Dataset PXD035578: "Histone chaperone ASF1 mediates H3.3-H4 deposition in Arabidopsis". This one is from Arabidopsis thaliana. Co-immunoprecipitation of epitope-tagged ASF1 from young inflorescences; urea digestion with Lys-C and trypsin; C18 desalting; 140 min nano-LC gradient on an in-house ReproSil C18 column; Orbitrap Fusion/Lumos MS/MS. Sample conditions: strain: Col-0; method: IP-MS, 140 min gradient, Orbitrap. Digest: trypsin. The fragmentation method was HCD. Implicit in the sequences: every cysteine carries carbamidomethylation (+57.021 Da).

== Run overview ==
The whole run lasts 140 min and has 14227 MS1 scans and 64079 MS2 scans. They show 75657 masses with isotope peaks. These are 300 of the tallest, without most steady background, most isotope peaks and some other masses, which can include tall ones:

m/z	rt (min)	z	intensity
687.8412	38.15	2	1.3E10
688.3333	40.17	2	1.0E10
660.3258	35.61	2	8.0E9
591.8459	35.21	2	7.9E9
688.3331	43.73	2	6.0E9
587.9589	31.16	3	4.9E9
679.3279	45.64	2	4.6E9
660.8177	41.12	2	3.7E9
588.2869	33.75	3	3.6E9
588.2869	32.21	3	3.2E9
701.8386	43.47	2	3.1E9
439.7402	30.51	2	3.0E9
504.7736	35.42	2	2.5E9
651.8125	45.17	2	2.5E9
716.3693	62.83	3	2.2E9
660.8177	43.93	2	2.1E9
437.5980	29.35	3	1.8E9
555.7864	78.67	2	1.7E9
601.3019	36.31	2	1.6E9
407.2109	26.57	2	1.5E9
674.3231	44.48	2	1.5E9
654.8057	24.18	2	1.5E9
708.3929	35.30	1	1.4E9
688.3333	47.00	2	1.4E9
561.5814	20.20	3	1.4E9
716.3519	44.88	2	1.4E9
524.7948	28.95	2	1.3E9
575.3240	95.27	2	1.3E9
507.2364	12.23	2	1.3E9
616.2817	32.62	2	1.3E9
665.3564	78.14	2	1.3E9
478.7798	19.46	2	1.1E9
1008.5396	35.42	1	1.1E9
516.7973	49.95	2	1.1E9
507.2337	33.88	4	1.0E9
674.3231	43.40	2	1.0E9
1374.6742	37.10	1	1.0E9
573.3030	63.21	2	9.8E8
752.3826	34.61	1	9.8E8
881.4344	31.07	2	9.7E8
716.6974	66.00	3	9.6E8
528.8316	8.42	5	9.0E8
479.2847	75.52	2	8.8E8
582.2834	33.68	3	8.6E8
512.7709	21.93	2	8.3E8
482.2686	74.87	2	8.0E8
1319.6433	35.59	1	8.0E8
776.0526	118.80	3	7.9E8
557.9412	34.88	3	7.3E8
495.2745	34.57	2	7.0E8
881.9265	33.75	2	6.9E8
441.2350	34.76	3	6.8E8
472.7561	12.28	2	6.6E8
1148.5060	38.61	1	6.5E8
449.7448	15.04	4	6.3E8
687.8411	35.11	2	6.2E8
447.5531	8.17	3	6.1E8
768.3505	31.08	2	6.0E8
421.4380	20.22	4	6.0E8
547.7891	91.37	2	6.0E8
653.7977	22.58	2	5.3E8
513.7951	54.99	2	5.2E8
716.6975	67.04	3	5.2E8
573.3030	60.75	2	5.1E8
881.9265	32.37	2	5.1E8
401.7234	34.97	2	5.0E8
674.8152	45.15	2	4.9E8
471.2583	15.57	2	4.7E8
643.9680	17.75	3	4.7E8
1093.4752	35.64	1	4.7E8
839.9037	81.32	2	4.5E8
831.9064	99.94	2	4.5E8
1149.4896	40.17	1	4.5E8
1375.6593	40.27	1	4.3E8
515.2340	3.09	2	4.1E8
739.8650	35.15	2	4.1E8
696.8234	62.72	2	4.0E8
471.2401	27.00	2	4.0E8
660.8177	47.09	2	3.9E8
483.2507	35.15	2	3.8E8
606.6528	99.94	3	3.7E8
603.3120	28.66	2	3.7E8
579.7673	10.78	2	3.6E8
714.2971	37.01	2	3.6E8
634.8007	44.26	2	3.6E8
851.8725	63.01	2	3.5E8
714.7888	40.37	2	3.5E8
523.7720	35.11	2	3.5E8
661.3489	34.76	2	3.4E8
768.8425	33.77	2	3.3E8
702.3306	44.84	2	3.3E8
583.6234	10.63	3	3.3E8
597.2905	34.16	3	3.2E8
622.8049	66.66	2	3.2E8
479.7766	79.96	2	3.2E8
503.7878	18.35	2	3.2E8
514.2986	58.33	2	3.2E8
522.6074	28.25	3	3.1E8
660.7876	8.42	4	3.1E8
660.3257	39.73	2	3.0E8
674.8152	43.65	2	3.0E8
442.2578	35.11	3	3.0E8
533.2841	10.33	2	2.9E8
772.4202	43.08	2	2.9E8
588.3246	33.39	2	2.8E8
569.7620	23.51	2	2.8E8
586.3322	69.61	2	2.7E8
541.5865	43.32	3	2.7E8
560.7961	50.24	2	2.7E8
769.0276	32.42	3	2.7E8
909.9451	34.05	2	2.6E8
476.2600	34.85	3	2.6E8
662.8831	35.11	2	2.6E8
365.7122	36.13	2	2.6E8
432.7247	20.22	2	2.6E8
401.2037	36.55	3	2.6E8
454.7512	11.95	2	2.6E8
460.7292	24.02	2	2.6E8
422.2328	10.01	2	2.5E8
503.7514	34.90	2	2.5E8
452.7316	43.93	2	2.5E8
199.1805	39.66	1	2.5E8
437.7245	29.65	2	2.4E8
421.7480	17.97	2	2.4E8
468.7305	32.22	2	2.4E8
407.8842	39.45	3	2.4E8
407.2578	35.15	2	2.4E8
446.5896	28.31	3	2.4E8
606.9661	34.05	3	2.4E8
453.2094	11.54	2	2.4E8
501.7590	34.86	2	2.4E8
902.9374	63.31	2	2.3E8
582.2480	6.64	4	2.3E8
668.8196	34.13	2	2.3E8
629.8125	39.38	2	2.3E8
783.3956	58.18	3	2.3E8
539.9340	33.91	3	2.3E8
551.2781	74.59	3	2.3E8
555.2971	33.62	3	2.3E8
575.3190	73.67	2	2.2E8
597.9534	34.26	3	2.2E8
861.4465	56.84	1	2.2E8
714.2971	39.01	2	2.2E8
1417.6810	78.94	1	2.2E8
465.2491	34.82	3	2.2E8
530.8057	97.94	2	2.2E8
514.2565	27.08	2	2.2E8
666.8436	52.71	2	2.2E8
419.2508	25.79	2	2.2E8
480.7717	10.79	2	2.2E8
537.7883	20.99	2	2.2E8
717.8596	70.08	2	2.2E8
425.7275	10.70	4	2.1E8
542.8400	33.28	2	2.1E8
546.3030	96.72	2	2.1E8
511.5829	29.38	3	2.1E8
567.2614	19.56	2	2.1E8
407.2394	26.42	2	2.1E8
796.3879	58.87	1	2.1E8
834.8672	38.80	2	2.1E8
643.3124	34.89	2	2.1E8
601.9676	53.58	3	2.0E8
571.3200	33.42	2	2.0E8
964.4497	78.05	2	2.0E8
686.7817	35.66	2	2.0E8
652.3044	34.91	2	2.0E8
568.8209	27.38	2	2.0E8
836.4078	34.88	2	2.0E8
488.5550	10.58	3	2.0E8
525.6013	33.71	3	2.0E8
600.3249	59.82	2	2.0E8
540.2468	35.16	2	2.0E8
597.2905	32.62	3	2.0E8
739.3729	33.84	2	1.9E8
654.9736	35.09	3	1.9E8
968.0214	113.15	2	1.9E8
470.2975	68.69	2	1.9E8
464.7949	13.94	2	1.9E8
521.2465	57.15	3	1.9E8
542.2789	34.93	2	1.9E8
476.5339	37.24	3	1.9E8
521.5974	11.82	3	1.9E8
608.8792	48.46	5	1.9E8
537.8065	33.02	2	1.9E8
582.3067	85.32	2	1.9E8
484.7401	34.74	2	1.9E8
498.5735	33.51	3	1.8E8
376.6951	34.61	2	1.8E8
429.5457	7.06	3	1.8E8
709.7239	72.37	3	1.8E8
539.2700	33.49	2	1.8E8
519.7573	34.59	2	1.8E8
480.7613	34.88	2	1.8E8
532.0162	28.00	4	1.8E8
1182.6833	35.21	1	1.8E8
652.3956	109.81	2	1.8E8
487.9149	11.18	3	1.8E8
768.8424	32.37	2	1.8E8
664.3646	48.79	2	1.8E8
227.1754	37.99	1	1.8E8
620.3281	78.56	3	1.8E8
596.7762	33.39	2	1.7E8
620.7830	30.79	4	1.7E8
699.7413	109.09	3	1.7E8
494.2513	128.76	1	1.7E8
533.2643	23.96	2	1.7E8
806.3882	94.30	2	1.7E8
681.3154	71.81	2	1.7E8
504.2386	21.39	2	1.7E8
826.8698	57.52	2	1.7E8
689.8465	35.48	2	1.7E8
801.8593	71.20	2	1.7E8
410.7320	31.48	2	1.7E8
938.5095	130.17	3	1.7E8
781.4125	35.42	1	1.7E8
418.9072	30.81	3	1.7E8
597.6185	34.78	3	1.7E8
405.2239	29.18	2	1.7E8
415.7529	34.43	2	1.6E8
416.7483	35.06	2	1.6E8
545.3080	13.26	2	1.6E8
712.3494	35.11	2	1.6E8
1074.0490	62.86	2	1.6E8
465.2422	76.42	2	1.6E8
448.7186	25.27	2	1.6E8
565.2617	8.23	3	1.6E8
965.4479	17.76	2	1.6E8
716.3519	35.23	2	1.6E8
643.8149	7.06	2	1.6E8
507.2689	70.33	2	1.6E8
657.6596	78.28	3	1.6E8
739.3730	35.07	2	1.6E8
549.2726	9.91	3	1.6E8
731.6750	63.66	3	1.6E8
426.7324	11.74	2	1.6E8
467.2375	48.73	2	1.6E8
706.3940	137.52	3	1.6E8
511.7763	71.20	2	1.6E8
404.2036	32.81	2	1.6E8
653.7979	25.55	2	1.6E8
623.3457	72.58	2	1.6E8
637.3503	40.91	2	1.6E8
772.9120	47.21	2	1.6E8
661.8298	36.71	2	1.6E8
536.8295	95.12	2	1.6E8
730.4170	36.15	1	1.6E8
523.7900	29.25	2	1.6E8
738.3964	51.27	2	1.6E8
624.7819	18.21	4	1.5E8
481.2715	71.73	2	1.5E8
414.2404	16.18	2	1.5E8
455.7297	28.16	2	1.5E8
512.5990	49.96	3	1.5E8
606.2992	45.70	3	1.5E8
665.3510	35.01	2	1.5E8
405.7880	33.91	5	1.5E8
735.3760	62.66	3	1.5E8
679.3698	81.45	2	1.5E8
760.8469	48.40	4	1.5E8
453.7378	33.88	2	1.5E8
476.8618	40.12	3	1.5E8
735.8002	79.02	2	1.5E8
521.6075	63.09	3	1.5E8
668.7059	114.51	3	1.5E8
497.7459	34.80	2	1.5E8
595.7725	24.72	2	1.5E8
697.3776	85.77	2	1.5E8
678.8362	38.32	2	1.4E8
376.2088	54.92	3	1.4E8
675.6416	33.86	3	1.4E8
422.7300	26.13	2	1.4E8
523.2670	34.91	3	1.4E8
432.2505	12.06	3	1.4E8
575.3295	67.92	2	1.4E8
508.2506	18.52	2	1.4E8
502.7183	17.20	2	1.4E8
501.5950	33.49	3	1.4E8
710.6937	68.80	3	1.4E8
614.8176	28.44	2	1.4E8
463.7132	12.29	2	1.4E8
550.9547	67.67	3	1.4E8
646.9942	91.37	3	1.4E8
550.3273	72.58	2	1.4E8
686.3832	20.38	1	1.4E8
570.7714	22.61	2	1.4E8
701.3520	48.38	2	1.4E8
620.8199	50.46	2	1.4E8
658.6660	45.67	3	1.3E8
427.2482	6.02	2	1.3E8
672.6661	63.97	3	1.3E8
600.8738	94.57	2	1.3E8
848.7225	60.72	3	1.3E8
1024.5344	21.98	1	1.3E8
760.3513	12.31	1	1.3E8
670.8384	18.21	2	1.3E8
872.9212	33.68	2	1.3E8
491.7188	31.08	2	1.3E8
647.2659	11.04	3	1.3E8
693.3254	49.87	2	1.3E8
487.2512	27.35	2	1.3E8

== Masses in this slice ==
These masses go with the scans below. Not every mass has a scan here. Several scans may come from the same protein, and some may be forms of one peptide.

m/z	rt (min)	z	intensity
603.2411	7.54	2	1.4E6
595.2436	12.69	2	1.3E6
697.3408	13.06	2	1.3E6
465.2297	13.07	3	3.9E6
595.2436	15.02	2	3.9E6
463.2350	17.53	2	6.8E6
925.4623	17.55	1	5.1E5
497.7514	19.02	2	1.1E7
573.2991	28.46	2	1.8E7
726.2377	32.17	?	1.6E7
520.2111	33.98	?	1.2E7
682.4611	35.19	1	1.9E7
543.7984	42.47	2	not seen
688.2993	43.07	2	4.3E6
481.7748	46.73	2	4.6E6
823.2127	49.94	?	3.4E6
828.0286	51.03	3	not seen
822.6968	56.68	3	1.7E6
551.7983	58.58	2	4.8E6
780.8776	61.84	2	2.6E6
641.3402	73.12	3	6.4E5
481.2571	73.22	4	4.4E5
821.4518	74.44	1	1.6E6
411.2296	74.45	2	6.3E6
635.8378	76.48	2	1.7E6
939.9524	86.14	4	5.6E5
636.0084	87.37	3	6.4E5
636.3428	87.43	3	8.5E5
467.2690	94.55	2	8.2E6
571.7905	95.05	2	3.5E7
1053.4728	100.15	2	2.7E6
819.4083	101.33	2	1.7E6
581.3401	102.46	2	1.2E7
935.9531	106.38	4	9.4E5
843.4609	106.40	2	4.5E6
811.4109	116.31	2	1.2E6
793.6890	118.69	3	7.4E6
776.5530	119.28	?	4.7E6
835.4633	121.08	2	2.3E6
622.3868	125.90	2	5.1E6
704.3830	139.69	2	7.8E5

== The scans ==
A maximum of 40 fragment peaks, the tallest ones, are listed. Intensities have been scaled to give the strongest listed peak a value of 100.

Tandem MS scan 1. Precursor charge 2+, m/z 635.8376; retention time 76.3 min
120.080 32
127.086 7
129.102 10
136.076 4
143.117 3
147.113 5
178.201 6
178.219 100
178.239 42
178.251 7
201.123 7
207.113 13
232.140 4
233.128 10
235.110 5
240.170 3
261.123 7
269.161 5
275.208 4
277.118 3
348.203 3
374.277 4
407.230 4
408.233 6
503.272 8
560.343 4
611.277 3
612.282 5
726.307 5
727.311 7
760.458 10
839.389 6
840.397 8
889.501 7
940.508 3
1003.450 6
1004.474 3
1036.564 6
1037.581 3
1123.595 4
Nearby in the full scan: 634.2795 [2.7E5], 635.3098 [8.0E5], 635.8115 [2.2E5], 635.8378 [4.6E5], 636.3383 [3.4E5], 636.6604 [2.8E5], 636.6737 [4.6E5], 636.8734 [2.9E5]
Peak identities:
  120.080 immonium F
  129.102 y1-H2O
  147.113 y1
  207.113 a2
  235.110 b2
  275.208 y2
  374.277 y3
  560.343 y5
  760.458 y7
  889.501 y8
  1036.564 y9
  1123.595 y10
Peptide matches:
1. FSFESLADVKK, very high, 99%

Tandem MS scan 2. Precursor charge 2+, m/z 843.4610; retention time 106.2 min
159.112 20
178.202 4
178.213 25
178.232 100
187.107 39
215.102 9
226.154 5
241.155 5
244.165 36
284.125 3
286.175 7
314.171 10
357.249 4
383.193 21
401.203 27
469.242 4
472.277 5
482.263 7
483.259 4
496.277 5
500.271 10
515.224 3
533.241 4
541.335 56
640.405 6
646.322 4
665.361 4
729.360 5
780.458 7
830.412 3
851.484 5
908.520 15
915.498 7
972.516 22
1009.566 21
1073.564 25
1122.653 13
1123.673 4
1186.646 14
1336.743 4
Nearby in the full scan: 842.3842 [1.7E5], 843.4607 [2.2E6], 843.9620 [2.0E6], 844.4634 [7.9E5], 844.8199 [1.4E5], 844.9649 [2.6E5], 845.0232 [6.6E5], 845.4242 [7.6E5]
Peak identities:
  159.112 a2
  187.107 b2
  215.102 VD internal
  226.154 y2-H2O
  244.165 y2
  286.175 b3
  314.171 VVD internal
  357.249 y3
  383.193 b4-H2O
  401.203 b4
  472.277 a5
  482.263 b5-H2O
  500.271 b5
  541.335 y5
  640.405 y6
  780.458 y8-CH4SO
  908.520 y10-CH4SO
  915.498 y9
  972.516 y10
  1009.566 y11-CH4SO
  1073.564 y11
  1122.653 y12-CH4SO
  1186.646 y12
  1336.743 y14-CH4SO
Peptide matches:
1. SVVDVLTGAGM(ox)VPSLPK, very high, 99%

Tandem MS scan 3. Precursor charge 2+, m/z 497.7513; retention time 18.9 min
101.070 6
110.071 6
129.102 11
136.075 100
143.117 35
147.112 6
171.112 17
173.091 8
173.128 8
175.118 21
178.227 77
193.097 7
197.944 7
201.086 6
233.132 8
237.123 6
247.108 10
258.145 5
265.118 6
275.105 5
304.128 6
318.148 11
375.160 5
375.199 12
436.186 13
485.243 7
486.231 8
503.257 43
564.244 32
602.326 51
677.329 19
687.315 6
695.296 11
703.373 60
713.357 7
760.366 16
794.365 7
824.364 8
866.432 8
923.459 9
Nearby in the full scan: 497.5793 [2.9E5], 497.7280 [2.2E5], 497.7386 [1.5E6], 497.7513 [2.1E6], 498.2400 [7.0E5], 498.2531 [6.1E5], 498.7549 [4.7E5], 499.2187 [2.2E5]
Peak identities:
  101.070 a2
  136.075 immonium Y
  173.091 AE-CO internal
  175.118 y1
  201.086 AE internal
  237.123 YT-CO internal
  247.108 YT-H2O internal
  265.118 YT internal
  375.199 y3
  485.243 y4-H2O
  486.231 y4-NH3
  503.257 y4
  602.326 y5
  703.373 y6
  866.432 y7
  923.459 y8
Peptide matches:
1. AGYTVQAER, very high, 99%
Apparently also in the isolation window: AVM(ox)IGACEK, 2+, precursor 497.74. Ions: y1 147.112, b2 171.112, b3 318.148, y3 436.186, y5 564.244, y6 677.329, y7 824.364

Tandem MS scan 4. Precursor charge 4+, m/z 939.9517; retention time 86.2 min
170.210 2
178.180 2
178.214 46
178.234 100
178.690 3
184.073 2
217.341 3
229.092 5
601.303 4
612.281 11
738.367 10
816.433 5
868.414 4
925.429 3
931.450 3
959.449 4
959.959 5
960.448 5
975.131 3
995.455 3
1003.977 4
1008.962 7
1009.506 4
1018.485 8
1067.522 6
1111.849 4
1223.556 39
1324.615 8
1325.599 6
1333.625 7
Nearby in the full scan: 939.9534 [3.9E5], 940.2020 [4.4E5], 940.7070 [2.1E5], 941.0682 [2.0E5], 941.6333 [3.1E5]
Peak identities:
  229.092 b2
  601.303 y5
  612.281 y10++
  738.367 y6
  959.449 b18-H2O++
  959.959 b18-H2O++ M+1
  1008.962 b19-H2O++
  1067.522 b20++
  1223.556 y10
  1324.615 y11
  1333.625 b12
Peptide matches:
1. NNSSLATHEEIHPTGM(ox)ISVVANLTPWSDHNQSPR picked at isotope +1, low, 60%

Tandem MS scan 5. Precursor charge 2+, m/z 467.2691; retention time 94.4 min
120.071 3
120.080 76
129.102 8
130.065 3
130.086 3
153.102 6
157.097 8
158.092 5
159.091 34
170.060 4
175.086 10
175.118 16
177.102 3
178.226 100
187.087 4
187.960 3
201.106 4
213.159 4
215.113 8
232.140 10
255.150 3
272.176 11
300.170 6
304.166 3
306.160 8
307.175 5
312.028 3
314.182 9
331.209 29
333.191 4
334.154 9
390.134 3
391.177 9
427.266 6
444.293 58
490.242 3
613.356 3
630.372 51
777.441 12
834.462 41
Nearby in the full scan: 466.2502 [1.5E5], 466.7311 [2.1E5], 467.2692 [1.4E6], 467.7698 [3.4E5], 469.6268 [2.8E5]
Peak identities:
  120.080 immonium F
  129.102 a2
  157.097 b2
  158.092 y1-NH3
  159.091 immonium W
  175.118 y1
  213.159 IV internal
  215.113 y2-NH3
  232.140 y2
  272.176 WI-CO internal
  300.170 WI internal
  304.166 b3
  306.160 FW-CO internal
  307.175 y5-NH3++
  314.182 y3-NH3
  331.209 y3
  334.154 FW internal
  391.177 GFW internal
  427.266 y4-NH3
  444.293 y4
  490.242 b4
  630.372 y5
  777.441 y6
  834.462 y7
Peptide matches:
1. VGFWIVGR, very high, 99%

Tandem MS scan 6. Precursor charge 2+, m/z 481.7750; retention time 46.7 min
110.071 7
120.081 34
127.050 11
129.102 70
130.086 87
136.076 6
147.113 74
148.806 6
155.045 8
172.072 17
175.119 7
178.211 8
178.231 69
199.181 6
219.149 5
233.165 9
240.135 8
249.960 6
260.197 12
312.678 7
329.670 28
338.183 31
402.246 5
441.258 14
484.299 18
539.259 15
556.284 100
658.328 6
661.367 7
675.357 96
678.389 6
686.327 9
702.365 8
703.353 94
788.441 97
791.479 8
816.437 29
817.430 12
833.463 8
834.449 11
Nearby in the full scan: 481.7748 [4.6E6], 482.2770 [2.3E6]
Peak identities:
  120.081 immonium F
  129.102 y1-H2O
  130.086 y1-NH3
  147.113 y1
  155.045 b2-NH3
  172.072 b2
  260.197 y2
  441.258 b4
  539.259 b5-NH3
  556.284 b5
  661.367 y5-NH3
  675.357 a6
  678.389 y5
  686.327 b6-NH3
  703.353 b6
  788.441 a7
  791.479 y6
  816.437 b7
Peptide matches:
1. GNIRDFLK, very high, 99%

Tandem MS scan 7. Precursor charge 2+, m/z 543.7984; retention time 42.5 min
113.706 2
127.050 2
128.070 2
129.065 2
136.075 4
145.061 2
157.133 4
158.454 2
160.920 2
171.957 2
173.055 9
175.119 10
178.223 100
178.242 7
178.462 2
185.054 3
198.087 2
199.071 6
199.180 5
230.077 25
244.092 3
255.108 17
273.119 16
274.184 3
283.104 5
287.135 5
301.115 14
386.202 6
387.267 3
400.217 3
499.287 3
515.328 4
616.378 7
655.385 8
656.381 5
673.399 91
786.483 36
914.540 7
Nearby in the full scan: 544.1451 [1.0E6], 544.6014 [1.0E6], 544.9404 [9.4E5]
Peak identities:
  129.065 GA internal
  145.061 a2
  173.055 b2
  175.119 y1
  230.077 b3
  244.092 DGA internal
  273.119 a4
  274.184 y2
  283.104 b4-H2O
  287.135 GTQ internal
  301.115 b4
  387.267 y3
  400.217 IGTQ internal
  515.328 y4
  616.378 y5
  655.385 y6-H2O
  673.399 y6
  786.483 y7
  914.540 y9
Peptide matches:
1. GDGAIGTQLVR, very high, 99%

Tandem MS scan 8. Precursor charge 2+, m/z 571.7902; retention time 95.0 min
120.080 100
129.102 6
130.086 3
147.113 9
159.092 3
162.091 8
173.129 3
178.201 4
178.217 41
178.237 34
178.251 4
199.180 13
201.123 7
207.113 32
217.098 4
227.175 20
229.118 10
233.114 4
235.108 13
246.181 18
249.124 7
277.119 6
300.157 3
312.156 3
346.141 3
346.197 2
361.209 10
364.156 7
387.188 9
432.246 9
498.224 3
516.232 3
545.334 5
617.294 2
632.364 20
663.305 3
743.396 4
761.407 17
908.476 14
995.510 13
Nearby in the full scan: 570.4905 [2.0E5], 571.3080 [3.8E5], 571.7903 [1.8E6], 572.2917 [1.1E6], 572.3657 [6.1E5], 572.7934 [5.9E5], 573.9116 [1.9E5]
Compared with scan 1, this peptide measures about 128.09 Da lighter. The peaks in common include scan 1's b2 and y1. Shifted by that mass: that scan's y3 to 246.181 (y2 here), y5 to 432.246 (y4 here), y7 to 632.364 (y6 here), y8 to 761.407 (y7 here), y9 to 908.476 (y8 here).
Peak identities:
  120.080 immonium F
  129.102 y1-H2O
  130.086 y1-NH3
  147.113 y1
  173.129 SL-CO internal
  201.123 SL internal
  207.113 a2
  217.098 b2-H2O
  235.108 b2
  246.181 y2
  249.124 FE-CO internal
  277.119 FE internal
  300.157 LAD internal
  361.209 y3
  387.188 SLAD internal
  432.246 y4
  545.334 y5
  632.364 y6
  743.396 y7-H2O
  761.407 y7
  908.476 y8
  995.510 y9
Peptide matches:
1. FSFESLADVK, very high, 99%

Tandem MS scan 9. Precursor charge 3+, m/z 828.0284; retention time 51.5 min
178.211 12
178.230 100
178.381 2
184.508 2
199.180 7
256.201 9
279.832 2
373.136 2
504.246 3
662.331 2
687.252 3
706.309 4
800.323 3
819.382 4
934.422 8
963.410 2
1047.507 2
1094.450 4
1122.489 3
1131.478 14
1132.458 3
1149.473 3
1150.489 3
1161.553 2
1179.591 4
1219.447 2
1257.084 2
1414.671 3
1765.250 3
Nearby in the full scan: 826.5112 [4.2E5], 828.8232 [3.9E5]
Peak identities:
  504.246 y4
  706.309 y6
  800.323 b7
  819.382 y7
  934.422 y8
  1047.507 y9
  1161.553 y10
Peptide matches:
1. GM(ox)CHGQIYQTENIDLSDQNSR, high, 90%

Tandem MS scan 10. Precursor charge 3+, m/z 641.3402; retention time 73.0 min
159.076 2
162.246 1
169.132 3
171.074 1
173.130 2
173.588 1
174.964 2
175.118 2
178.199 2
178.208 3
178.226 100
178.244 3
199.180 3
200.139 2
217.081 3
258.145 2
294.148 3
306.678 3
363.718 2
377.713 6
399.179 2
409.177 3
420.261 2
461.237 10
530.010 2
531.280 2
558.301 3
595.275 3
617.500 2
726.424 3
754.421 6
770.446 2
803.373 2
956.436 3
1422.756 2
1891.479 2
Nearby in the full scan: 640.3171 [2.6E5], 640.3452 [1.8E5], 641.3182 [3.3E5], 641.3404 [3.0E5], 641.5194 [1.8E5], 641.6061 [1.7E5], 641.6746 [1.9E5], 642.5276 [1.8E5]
Peak identities:
  294.148 y2
  377.713 b7++
  409.177 y3
  531.280 y5-CH4SO
  558.301 b5
  595.275 y5
  726.424 a7
  754.421 b7
  956.436 y8
Peptide matches:
1. RKGTDPVIVDFVSVDM(ox)K, high, 90%

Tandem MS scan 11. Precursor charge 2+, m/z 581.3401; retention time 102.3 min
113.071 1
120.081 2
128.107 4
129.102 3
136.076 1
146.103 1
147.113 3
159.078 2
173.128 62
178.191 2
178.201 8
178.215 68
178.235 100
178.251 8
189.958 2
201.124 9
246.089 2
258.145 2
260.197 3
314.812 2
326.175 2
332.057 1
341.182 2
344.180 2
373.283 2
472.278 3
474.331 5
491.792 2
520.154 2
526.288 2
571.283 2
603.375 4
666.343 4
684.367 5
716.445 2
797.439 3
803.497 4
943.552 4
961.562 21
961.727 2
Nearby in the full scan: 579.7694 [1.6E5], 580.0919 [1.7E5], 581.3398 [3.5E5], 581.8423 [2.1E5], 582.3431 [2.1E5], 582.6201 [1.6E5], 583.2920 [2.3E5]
Peak identities:
  129.102 y1-H2O
  147.113 y1
  173.128 a2
  201.124 b2
  258.145 b3
  260.197 y2
  326.175 IET-H2O internal
  341.182 b4-H2O
  344.180 IET internal
  373.283 y3
  472.278 y9-H2O++
  474.331 y4
  603.375 y5
  716.445 y6
  803.497 y7
  943.552 y9-H2O
  961.562 y9
Peptide matches:
1. SIGTSIETLLK, very high, 99%

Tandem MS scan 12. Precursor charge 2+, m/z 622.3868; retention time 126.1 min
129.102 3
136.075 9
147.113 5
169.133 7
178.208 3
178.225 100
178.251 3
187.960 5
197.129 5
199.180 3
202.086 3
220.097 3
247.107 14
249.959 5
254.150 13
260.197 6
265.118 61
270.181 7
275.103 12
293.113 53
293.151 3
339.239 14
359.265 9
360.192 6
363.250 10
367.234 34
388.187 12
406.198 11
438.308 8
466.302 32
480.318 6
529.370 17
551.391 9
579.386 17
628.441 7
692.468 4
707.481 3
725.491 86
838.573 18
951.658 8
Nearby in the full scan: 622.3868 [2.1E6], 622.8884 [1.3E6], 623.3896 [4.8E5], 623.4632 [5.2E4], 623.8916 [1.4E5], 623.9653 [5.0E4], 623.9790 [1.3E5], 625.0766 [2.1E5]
Peak identities:
  129.102 y1-H2O
  136.075 immonium Y
  147.113 y1
  169.133 PV-CO internal
  197.129 PV internal
  254.150 PVG internal
  260.197 y2
  265.118 a2
  270.181 VGL internal
  275.103 b2-H2O
  293.113 b2
  359.265 y3
  363.250 y7++
  367.234 LPVG internal
  388.187 b3-H2O
  406.198 b3
  466.302 PVGLV internal
  529.370 y5
  579.386 PVGLVL internal
  628.441 y6
  725.491 y7
  838.573 y8
  951.658 y9
Peptide matches:
1. EYLLPVGLVLK, very high, 99%

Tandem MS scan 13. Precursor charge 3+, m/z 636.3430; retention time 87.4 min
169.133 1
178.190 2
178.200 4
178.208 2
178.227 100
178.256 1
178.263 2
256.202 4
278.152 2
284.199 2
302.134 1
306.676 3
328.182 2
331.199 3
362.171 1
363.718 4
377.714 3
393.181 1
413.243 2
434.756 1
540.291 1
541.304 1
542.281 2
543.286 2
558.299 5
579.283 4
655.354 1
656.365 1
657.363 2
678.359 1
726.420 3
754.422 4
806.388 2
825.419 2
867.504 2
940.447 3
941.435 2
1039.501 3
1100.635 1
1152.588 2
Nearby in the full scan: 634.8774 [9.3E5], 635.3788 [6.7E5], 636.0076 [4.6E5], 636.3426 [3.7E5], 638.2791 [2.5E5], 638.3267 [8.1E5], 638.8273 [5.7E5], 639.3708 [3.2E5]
Peak identities:
  278.152 y2
  302.134 SVD internal
  328.182 b6++
  362.171 VDF internal
  377.714 b7++
  393.181 y3
  540.291 b5-H2O
  541.304 b10++
  558.299 b5
  579.283 y5
  655.354 b6
  678.359 y6
  754.422 b7
  825.419 y7
  867.504 b8
  940.447 y8
  1039.501 y9
  1152.588 y10
Peptide matches:
1. RKGTDPVIVDFVSVDMK picked at isotope +1, very high, 99%

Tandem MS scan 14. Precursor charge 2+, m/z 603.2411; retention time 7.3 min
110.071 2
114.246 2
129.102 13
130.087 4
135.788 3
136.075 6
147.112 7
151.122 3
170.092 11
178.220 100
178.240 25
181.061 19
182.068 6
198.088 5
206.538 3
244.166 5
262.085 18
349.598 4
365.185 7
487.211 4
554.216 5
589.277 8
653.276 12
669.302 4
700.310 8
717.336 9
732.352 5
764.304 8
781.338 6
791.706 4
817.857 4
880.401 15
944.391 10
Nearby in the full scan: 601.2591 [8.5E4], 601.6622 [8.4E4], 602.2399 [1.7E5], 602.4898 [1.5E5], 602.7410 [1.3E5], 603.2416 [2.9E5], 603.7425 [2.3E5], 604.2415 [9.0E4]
Peak identities:
  129.102 y1-H2O
  130.087 y1-NH3
  136.075 immonium Y
  147.112 y1
  198.088 b2-CH4SO
  262.085 b2
  365.185 y3
  589.277 y5-CH4SO
  653.276 y5
  717.336 y6-CH4SO
  764.304 y6-NH3
  781.338 y6
  880.401 y7-CH4SO
  944.391 y7
Peptide matches:
1. NM(ox)YQCQM(ox)AK, very high, 99%

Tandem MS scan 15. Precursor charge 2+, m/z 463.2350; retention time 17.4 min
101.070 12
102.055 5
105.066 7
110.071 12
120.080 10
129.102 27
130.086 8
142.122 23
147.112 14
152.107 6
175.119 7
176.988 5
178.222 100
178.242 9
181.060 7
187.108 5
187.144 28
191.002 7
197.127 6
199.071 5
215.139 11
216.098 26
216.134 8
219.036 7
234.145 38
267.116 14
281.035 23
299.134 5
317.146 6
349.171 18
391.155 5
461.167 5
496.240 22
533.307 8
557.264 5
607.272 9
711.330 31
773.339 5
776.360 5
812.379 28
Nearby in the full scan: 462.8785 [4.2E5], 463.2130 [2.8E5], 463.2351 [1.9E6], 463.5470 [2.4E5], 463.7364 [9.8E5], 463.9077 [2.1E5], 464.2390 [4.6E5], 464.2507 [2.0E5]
Peak identities:
  101.070 immonium Q
  120.080 immonium F
  129.102 y1-H2O
  130.086 y1-NH3
  147.112 y1
  187.144 a2
  197.127 b2-H2O
  215.139 b2
  216.134 y2-H2O
  234.145 y2
  299.134 TSQ-H2O internal
  317.146 TSQ internal
  349.171 y3
  496.240 y4
  607.272 y5-NH3
  711.330 y6
  812.379 y7
Peptide matches:
1. ITSQFDSK, very high, 99%

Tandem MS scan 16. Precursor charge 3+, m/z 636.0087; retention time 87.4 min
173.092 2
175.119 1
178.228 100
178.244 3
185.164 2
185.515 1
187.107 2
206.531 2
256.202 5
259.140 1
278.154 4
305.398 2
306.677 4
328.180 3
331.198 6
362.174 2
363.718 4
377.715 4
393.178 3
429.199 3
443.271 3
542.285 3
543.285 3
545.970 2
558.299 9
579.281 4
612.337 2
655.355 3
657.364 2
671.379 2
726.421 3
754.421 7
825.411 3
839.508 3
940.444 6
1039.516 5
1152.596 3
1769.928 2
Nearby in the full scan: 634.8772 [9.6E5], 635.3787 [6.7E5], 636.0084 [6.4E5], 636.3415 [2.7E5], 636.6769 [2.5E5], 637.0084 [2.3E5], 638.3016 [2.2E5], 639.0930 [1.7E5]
Compared with scan 10, the neutral mass is about 15.99 Da lighter. Recurring here: scan 10's b5, b7 and b7++. Shifted by that mass: that scan's y2 to 278.154, y3 to 393.178, y5 to 579.281, y8 to 940.444.
Peak identities:
  278.154 y2
  328.180 b6++
  362.174 VDF internal
  377.715 b7++
  393.178 y3
  443.271 b4
  558.299 b5
  579.281 y5
  655.355 b6
  671.379 PVIVDF internal
  726.421 a7
  754.421 b7
  825.411 y7
  940.444 y8
  1039.516 y9
  1152.596 y10
Peptide matches:
1. RKGTDPVIVDFVSVDMK, very high, 99%

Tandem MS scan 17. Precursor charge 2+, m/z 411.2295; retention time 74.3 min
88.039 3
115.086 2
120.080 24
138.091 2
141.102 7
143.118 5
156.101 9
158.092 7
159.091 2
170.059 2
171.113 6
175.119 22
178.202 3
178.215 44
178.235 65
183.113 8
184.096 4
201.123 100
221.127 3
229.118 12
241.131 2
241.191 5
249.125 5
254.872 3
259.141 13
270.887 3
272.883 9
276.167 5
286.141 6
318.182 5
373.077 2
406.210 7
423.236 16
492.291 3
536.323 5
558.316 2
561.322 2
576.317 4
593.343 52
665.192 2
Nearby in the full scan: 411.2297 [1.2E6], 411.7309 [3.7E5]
Peak identities:
  88.039 a1
  120.080 immonium F
  143.118 LG-CO internal
  158.092 y1-NH3
  171.113 LG internal
  175.119 y1
  201.123 a2
  221.127 FT-CO internal
  229.118 b2
  249.125 FT internal
  259.141 y2-NH3
  276.167 y2
  286.141 b3
  318.182 GLF internal
  406.210 y3-NH3
  423.236 y3
  536.323 y4
  576.317 y5-NH3
  593.343 y5
Peptide matches:
1. DLGLFTR, high, 85%

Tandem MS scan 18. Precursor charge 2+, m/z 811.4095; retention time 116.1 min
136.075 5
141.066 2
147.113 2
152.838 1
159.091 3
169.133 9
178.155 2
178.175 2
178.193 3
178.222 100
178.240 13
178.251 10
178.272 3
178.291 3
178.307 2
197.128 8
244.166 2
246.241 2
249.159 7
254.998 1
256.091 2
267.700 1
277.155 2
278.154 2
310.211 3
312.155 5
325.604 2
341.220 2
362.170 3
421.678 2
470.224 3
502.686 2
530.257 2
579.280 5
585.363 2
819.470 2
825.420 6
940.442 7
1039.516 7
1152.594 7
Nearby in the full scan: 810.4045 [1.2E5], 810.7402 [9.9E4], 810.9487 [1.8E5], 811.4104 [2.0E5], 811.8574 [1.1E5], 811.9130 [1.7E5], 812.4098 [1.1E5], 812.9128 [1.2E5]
Against scan 16, the neutral mass is about 284.20 Da lighter. Recurring here: scan 16's y2, y5, y7, y8, y9 and y10. Shifted by that mass: scan 16's b7 to 470.224 (b5 here).
Peak identities:
  141.066 b2-H2O
  147.113 y1
  256.091 b3-H2O
  278.154 y2
  470.224 b5
  579.280 y5
  825.420 y7
  940.442 y8
  1039.516 y9
  1152.594 y10
Peptide matches:
1. GTDPVIVDFVSVDMK, very high, 99%

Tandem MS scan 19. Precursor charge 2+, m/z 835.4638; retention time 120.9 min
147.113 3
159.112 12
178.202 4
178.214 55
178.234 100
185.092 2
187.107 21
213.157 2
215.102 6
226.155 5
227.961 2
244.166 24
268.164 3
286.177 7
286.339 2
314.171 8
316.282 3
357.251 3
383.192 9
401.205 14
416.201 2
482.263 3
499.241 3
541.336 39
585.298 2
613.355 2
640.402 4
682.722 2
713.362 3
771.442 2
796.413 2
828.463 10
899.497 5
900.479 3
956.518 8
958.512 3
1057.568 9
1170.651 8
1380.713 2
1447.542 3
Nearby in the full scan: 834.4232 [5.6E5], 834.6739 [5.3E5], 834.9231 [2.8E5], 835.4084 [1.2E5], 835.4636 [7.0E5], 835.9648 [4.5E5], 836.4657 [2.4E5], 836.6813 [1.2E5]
Relative to scan 2, this peptide measures about 15.99 Da lighter. Shared peaks include that scan's b2, b3, b4, y2, y3, y5 and y6. Moved by the same mass: that scan's y10 to 956.518, y11 to 1057.568, y12 to 1170.651.
Peak identities:
  147.113 y1
  159.112 a2
  185.092 PS internal
  187.107 b2
  215.102 VD internal
  226.155 y2-H2O
  244.166 y2
  268.164 b3-H2O
  286.177 b3
  314.171 VVD internal
  357.251 y3
  383.192 b4-H2O
  401.205 b4
  482.263 b5-H2O
  541.336 y5
  613.355 b6
  640.402 y6
  771.442 y7
  828.463 y8
  956.518 y10
  1057.568 y11
  1170.651 y12
Peptide matches:
1. SVVDVLTGAGMVPSLPK, very high, 99%

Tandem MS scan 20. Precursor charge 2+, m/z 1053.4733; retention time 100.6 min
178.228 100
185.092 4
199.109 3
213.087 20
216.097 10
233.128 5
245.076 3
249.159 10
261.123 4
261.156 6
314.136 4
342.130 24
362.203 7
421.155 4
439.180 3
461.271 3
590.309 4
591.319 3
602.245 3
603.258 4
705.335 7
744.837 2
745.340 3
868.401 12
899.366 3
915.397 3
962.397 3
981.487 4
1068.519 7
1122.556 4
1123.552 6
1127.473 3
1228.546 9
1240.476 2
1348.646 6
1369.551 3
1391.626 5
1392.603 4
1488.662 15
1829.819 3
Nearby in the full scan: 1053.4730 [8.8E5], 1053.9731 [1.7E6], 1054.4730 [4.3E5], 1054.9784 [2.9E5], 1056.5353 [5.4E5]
Peak identities:
  249.159 a2
  261.156 y2
  342.130 PDE internal
  362.203 y3
  421.155 PYC internal
  439.180 PDEP internal
  461.271 y4
  590.309 y5
  602.245 PDEPY internal
  705.335 y6
  744.837 y12++
  745.340 y12++ M+1
  868.401 y7
  915.397 y15++
  981.487 y8
  1068.519 y9
  1228.546 y10
  1391.626 y11
  1488.662 y12
Peptide matches:
1. LYPDEPYCSIYDEVTNK, very high, 99%

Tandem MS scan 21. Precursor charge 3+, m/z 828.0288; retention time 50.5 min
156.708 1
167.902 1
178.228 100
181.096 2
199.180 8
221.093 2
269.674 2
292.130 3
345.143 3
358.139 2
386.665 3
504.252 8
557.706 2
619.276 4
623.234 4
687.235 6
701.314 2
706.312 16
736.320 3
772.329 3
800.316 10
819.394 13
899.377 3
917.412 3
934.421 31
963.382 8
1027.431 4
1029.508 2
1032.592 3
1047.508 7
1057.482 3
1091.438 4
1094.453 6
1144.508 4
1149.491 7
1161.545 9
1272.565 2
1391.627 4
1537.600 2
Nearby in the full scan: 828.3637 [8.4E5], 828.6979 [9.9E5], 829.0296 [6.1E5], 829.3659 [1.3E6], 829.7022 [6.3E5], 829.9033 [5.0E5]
The same precursor as scan 9. The peaks in common include scan 9's b7, y4, y6, y7, y8, y9 and y10.
Peak identities:
  292.130 YQ internal
  345.143 y6-NH3++
  504.252 y4
  619.276 y5
  623.234 b6-CH4SO
  687.235 b6
  706.312 y6
  736.320 b7-CH4SO
  800.316 b7
  819.394 y7
  899.377 b8-CH4SO
  934.421 y8
  963.382 b8
  1029.508 y9-H2O
  1047.508 y9
  1091.438 b9
  1144.508 y10-NH3
  1161.545 y10
  1272.565 y11-H2O
  1391.627 y12
Peptide matches:
1. GM(ox)CHGQIYQTENIDLSDQNSR, very high, 99%

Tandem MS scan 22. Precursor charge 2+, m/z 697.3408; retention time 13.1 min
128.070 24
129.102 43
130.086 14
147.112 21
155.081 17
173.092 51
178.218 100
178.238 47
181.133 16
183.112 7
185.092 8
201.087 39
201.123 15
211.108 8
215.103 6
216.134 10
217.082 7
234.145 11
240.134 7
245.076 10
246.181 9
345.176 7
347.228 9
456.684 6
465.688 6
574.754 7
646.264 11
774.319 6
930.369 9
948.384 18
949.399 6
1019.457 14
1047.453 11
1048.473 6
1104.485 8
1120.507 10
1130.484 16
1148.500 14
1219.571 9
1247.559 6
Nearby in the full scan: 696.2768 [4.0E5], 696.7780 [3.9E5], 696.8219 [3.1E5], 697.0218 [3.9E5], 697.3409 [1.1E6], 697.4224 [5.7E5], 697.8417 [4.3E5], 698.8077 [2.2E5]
Peak identities:
  129.102 y1-H2O
  130.086 y1-NH3
  147.112 y1
  246.181 y2
  347.228 y3
  465.688 b8-H2O++
  574.754 b10++
  646.264 b5
  774.319 b6
  930.369 b8-H2O
  948.384 b8
  1019.457 a9
  1047.453 b9
  1120.507 a10
  1130.484 b10-H2O
  1148.500 b10
  1219.571 a11
  1247.559 b11
Peptide matches:
1. CVRDDQSSVTVK, very high, 99%

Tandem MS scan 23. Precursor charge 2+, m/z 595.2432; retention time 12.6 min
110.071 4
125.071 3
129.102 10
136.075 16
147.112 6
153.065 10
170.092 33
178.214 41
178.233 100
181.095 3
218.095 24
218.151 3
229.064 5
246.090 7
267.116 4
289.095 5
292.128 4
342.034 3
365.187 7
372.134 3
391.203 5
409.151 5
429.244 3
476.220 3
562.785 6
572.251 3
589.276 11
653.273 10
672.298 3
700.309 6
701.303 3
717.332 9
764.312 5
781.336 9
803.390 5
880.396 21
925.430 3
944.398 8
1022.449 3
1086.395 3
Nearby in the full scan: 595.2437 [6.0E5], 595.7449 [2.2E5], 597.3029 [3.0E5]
Compared with scan 14, the neutral mass is about 16.00 Da lighter. Shared peaks include scan 14's y1, y3, y5, y6 and y7. Shifted by that mass: scan 14's b2 to 246.090.
Peak identities:
  129.102 y1-H2O
  136.075 immonium Y
  147.112 y1
  218.095 a2
  218.151 y2
  229.064 b2-NH3
  246.090 b2
  365.187 y3
  409.151 b3
  429.244 y4-CH4SO
  476.220 y4-NH3
  589.276 y5-CH4SO
  653.273 y5
  717.332 y6-CH4SO
  764.312 y6-NH3
  781.336 y6
  880.396 y7-CH4SO
  944.398 y7
Peptide matches:
1. NMYQCQM(ox)AK, very high, 99%

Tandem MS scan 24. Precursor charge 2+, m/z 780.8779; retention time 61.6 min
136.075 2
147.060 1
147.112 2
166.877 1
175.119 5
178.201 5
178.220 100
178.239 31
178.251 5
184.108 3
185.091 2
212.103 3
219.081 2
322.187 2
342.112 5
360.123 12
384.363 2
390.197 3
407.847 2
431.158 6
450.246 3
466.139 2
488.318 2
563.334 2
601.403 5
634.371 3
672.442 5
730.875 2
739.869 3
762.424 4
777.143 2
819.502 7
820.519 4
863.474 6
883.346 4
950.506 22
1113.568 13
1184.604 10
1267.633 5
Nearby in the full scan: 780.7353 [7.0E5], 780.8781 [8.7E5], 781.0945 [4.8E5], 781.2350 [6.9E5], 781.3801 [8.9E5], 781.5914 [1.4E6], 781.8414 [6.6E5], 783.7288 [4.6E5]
Peak identities:
  136.075 immonium Y
  175.119 y1
  212.103 b2-H2O
  322.187 y2
  360.123 b3-NH3
  431.158 b4-NH3
  450.246 y3
  563.334 y4
  634.371 y5
  762.424 y6
  863.474 y7
  950.506 y8
  1113.568 y9
  1184.604 y10
Peptide matches:
1. QTM(ox)AYSTQALQFR, very high, 99%

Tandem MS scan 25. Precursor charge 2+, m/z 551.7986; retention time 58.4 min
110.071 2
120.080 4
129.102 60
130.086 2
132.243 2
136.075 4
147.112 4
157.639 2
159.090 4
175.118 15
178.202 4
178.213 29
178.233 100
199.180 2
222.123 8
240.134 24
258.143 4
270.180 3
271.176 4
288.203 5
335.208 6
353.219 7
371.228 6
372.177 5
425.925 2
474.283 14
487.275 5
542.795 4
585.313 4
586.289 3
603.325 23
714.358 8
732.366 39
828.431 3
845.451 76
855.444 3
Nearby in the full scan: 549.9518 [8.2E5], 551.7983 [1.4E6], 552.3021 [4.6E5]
Peak identities:
  159.090 immonium W
  175.118 y1
  240.134 b2-H2O
  258.143 b2
  271.176 y2-NH3
  288.203 y2
  353.219 b3-H2O
  371.228 b3
  372.177 LEE internal
  474.283 y3
  487.275 y7++
  542.795 precursor-H2O++
  585.313 y4-H2O
  603.325 y4
  714.358 y5-H2O
  732.366 y5
  828.431 y6-NH3
  845.451 y6
Peptide matches:
1. EKLEEWLR, very high, 99%

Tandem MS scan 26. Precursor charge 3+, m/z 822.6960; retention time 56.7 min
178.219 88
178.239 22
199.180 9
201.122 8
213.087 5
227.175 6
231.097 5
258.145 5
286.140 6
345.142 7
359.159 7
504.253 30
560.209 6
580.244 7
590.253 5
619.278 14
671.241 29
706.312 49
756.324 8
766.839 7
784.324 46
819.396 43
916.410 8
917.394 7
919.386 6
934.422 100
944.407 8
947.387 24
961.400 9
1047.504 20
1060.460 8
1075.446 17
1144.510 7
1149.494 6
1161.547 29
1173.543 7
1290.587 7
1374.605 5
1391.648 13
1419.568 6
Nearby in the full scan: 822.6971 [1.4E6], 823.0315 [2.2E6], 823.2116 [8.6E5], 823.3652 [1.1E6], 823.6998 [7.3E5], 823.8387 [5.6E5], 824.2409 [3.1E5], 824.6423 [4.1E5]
Against scan 9, this peptide measures about 16.00 Da lighter. The peaks in common include that scan's y4, y6, y7, y8, y9 and y10. Shifted by that mass: that scan's b7 to 784.324.
Peak identities:
  201.122 LS internal
  213.087 TE-H2O internal
  231.097 TE internal
  345.142 y6-NH3++
  359.159 QTE internal
  504.253 y4
  580.244 b10-NH3++
  619.278 y5
  671.241 b6
  706.312 y6
  756.324 a7
  766.839 b13++
  784.324 b7
  819.396 y7
  916.410 y8-H2O
  917.394 y8-NH3
  919.386 a8
  934.422 y8
  947.387 b8
  1047.504 y9
  1075.446 b9
  1144.510 y10-NH3
  1161.547 y10
  1290.587 y11
  1374.605 y12-NH3
  1391.648 y12
  1419.568 b12
Peptide matches:
1. GMCHGQIYQTENIDLSDQNSR, very high, 99%

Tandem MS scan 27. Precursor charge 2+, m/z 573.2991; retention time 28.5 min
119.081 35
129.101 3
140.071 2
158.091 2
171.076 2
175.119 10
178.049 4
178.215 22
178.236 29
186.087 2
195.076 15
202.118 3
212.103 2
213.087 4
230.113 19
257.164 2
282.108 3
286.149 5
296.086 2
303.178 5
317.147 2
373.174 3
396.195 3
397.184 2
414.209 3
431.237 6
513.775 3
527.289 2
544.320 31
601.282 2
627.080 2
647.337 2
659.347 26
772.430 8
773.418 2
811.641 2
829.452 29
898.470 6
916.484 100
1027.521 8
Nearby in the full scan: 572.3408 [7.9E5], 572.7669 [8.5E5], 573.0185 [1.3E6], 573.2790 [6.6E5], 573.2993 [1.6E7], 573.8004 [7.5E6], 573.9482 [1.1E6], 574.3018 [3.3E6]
Peak identities:
  158.091 y1-NH3
  175.119 y1
  202.118 a2
  212.103 b2-H2O
  213.087 b2-NH3
  230.113 b2
  286.149 y2-NH3
  303.178 y2
  317.147 b3
  373.174 SGLD internal
  414.209 y3-NH3
  431.237 y3
  513.775 y9-H2O++
  527.289 y4-NH3
  544.320 y4
  659.347 y5
  772.430 y6
  829.452 y7
  898.470 y8-H2O
  916.484 y8
  1027.521 y9-NH3
Peptide matches:
1. TQSGLDLQQR, very high, 99%

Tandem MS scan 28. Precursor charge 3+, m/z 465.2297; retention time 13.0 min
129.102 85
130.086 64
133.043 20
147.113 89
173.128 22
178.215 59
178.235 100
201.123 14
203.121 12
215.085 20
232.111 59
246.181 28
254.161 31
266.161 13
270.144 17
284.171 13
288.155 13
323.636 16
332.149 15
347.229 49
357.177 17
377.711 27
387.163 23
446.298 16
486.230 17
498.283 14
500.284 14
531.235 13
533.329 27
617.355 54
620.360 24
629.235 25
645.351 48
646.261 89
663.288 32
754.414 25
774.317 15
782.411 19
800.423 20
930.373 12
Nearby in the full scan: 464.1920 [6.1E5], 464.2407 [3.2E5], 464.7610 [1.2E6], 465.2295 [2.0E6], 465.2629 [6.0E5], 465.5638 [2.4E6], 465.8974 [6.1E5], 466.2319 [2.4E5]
The same neutral mass as scan 22, at another charge and at about the same time. Recurring here: that scan's b5, b6, y1, y2 and y3.
Peak identities:
  129.102 y1-H2O
  130.086 y1-NH3
  133.043 a1
  147.113 y1
  173.128 VT-CO internal
  201.123 VT internal
  232.111 a2
  246.181 y2
  270.144 SVT-H2O internal
  288.155 SVT internal
  323.636 b5++
  347.229 y3
  387.163 RDD internal
  446.298 y4
  486.230 VRDD internal
  531.235 b4
  533.329 y5
  620.360 y6
  629.235 b5-NH3
  646.261 b5
  774.317 b6
  930.373 b8-H2O
Peptide matches:
1. CVRDDQSSVTVK, very high, 99%

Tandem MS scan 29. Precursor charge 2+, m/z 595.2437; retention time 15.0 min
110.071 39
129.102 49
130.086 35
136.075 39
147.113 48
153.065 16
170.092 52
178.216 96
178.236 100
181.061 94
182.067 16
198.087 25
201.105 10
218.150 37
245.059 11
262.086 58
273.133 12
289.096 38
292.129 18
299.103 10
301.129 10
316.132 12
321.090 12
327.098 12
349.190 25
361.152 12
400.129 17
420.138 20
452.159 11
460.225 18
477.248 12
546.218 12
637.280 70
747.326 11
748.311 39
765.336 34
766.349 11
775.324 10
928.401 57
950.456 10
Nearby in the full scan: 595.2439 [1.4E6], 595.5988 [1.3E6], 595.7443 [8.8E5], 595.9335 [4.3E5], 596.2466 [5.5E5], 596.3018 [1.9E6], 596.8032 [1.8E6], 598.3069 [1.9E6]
Against scan 14, the neutral mass is about 15.99 Da lighter. Shared peaks include scan 14's b2 and y1. Shifted by that mass: that scan's y3 to 349.190, y5 to 637.280, y6 to 765.336, y7 to 928.401.
Peak identities:
  129.102 y1-H2O
  130.086 y1-NH3
  136.075 immonium Y
  147.113 y1
  198.087 b2-CH4SO
  218.150 y2
  245.059 b2-NH3
  262.086 b2
  349.190 y3
  361.152 b3-CH4SO
  420.138 CQM internal
  452.159 YQC internal
  460.225 y4-NH3
  477.248 y4
  637.280 y5
  748.311 y6-NH3
  765.336 y6
  928.401 y7
Peptide matches:
1. NM(ox)YQCQMAK, very high, 99%

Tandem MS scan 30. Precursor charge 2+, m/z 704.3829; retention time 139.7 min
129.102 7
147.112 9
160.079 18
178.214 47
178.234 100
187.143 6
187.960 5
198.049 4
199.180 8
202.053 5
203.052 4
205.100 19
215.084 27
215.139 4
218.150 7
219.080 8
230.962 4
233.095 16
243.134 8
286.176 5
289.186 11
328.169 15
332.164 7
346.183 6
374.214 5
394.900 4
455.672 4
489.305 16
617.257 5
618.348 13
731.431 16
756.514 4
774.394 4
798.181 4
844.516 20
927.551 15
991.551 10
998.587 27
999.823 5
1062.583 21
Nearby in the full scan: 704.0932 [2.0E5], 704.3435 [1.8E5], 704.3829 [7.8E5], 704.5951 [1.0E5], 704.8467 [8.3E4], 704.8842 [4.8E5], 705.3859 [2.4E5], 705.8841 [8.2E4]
Peak identities:
  129.102 y1-H2O
  147.112 y1
  205.100 a2
  215.084 b2-H2O
  218.150 y2
  233.095 b2
  286.176 TIA internal
  289.186 y3
  328.169 b3-H2O
  332.164 IAM(ox) internal
  346.183 b3
  374.214 M(ox)LL internal
  489.305 y5
  618.348 y6
  731.431 y7
  844.516 y8
  927.551 y9-CH4SO
  991.551 y9
  998.587 y10-CH4SO
  1062.583 y10
Peptide matches:
1. MTIAM(ox)LLESIAAK, very high, 99%

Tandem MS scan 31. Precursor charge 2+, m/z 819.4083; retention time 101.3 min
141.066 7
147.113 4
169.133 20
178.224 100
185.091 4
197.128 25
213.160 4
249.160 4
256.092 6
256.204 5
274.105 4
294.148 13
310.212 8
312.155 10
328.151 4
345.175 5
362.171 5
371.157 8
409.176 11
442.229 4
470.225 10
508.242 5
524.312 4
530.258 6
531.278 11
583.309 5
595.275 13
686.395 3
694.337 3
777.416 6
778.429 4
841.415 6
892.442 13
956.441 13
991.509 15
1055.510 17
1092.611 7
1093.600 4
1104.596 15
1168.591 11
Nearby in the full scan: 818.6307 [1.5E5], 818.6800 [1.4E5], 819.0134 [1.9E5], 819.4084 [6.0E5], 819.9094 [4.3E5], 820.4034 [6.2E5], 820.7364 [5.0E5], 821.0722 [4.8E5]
Relative to scan 18, the neutral mass is about 16.00 Da heavier. The peaks in common include scan 18's b5 and y1. Shifted by that mass: scan 18's y2 to 294.148, y5 to 595.275, y7 to 841.415, y8 to 956.441, y9 to 1055.510.
Peak identities:
  141.066 b2-H2O
  147.113 y1
  256.092 b3-H2O
  274.105 b3
  294.148 y2
  310.212 PVI internal
  312.155 DPV internal
  345.175 y3-CH4SO
  362.171 VDF internal
  371.157 b4
  409.176 y3
  442.229 a5
  470.225 b5
  508.242 y4
  524.312 PVIVD internal
  531.278 y5-CH4SO
  583.309 b6
  595.275 y5
  777.416 y7-CH4SO
  841.415 y7
  892.442 y8-CH4SO
  956.441 y8
  991.509 y9-CH4SO
  1055.510 y9
  1104.596 y10-CH4SO
  1168.591 y10
Peptide matches:
1. GTDPVIVDFVSVDM(ox)K, very high, 99%

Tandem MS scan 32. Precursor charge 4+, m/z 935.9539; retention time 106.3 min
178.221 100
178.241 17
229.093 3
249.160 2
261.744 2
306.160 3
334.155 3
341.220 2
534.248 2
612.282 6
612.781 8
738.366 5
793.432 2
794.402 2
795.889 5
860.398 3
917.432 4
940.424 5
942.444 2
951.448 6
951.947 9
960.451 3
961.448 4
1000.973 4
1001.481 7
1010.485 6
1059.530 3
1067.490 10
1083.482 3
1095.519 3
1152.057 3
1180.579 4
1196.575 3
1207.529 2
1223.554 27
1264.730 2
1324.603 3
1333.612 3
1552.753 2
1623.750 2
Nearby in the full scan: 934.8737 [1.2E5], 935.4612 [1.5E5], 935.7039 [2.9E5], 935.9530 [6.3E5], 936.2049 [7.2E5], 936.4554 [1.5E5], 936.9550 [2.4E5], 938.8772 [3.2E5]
Peak identities:
  229.093 b2
  612.282 y10++
  612.781 y10++ M+1
  738.366 y6
  860.398 b16++
  940.424 y8
  951.448 b18-H2O++
  951.947 b18-NH3++
  960.451 b18++
  1000.973 b19-H2O++
  1001.481 b28+++
  1059.530 b20++
  1083.482 b10
  1152.057 b22++
  1223.554 y10
  1324.603 y11
  1333.612 b12
Peptide matches:
1. NNSSLATHEEIHPTGMISVVANLTPWSDHNQSPR picked at isotope +1, high, 90%

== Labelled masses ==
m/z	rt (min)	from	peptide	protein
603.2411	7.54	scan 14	NM(ox)YQCQM(ox)AK	NRPA2
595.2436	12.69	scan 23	NMYQCQM(ox)AK	NRPA2
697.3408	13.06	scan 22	CVRDDQSSVTVK	NRPA2
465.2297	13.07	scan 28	CVRDDQSSVTVK	NRPA2
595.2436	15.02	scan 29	NM(ox)YQCQMAK	NRPA2
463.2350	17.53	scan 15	ITSQFDSK	NRPA2
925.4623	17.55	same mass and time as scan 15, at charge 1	ITSQFDSK	NRPA2
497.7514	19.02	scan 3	AGYTVQAER	NRPA2
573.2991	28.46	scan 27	TQSGLDLQQR	NRPA2
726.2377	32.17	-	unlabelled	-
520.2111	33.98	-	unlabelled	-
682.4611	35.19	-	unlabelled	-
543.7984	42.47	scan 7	GDGAIGTQLVR	NRPA2
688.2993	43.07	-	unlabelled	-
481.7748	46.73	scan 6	GNIRDFLK	NRPA2
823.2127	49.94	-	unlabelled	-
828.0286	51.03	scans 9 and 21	GM(ox)CHGQIYQTENIDLSDQNSR	NRPA2
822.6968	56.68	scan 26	GMCHGQIYQTENIDLSDQNSR	NRPA2
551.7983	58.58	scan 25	EKLEEWLR	NRPA2
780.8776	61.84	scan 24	QTM(ox)AYSTQALQFR	NRPA2
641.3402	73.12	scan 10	RKGTDPVIVDFVSVDM(ox)K	NRPA2
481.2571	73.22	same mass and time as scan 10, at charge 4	RKGTDPVIVDFVSVDM(ox)K	NRPA2
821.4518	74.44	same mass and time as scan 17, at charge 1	DLGLFTR	NRPA2
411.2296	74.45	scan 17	DLGLFTR	NRPA2
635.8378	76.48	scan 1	FSFESLADVKK	NRPA2
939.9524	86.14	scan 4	NNSSLATHEEIHPTGM(ox)ISVVANLTPWSDHNQSPR picked at isotope +1 (uncertain)	NRPA2, if the peptide is right
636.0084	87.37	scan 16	RKGTDPVIVDFVSVDMK	NRPA2
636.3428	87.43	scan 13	RKGTDPVIVDFVSVDMK picked at isotope +1	NRPA2
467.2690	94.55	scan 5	VGFWIVGR	NRPA2
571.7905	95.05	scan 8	FSFESLADVK	NRPA2
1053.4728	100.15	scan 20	LYPDEPYCSIYDEVTNK	NRPA2
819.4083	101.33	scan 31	GTDPVIVDFVSVDM(ox)K	NRPA2
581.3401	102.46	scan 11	SIGTSIETLLK	NRPA2
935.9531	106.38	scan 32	NNSSLATHEEIHPTGMISVVANLTPWSDHNQSPR picked at isotope +1	NRPA2
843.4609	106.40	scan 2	SVVDVLTGAGM(ox)VPSLPK	NRPA2
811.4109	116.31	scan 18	GTDPVIVDFVSVDMK	NRPA2
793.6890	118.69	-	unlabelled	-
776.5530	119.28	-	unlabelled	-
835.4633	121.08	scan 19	SVVDVLTGAGMVPSLPK	NRPA2
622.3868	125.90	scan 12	EYLLPVGLVLK	NRPA2
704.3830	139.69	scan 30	MTIAM(ox)LLESIAAK	NRPA2

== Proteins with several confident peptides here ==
- Scans 1, 2, 3, 5, 6, 7, 8, 9, 10, 11, 12, 13, 14, 15, 16, 17, 18, 19, 20, 21, 22, 23, 24, 25, 26, 27, 28, 29, 30, 31 and 32: 22 peptides of DNA-directed RNA polymerase I subunit 2 (NRPA2, F4I366). These scans cover residues 201-212, 223-241, 266-276, 288-294, 384-391, 408-418, 427-437, 443-461, 522-537, 541-557, 669-724, 785-805, 837-853, 859-875 and 941-953 of its 1178 residues. Scan 4 may belong here too.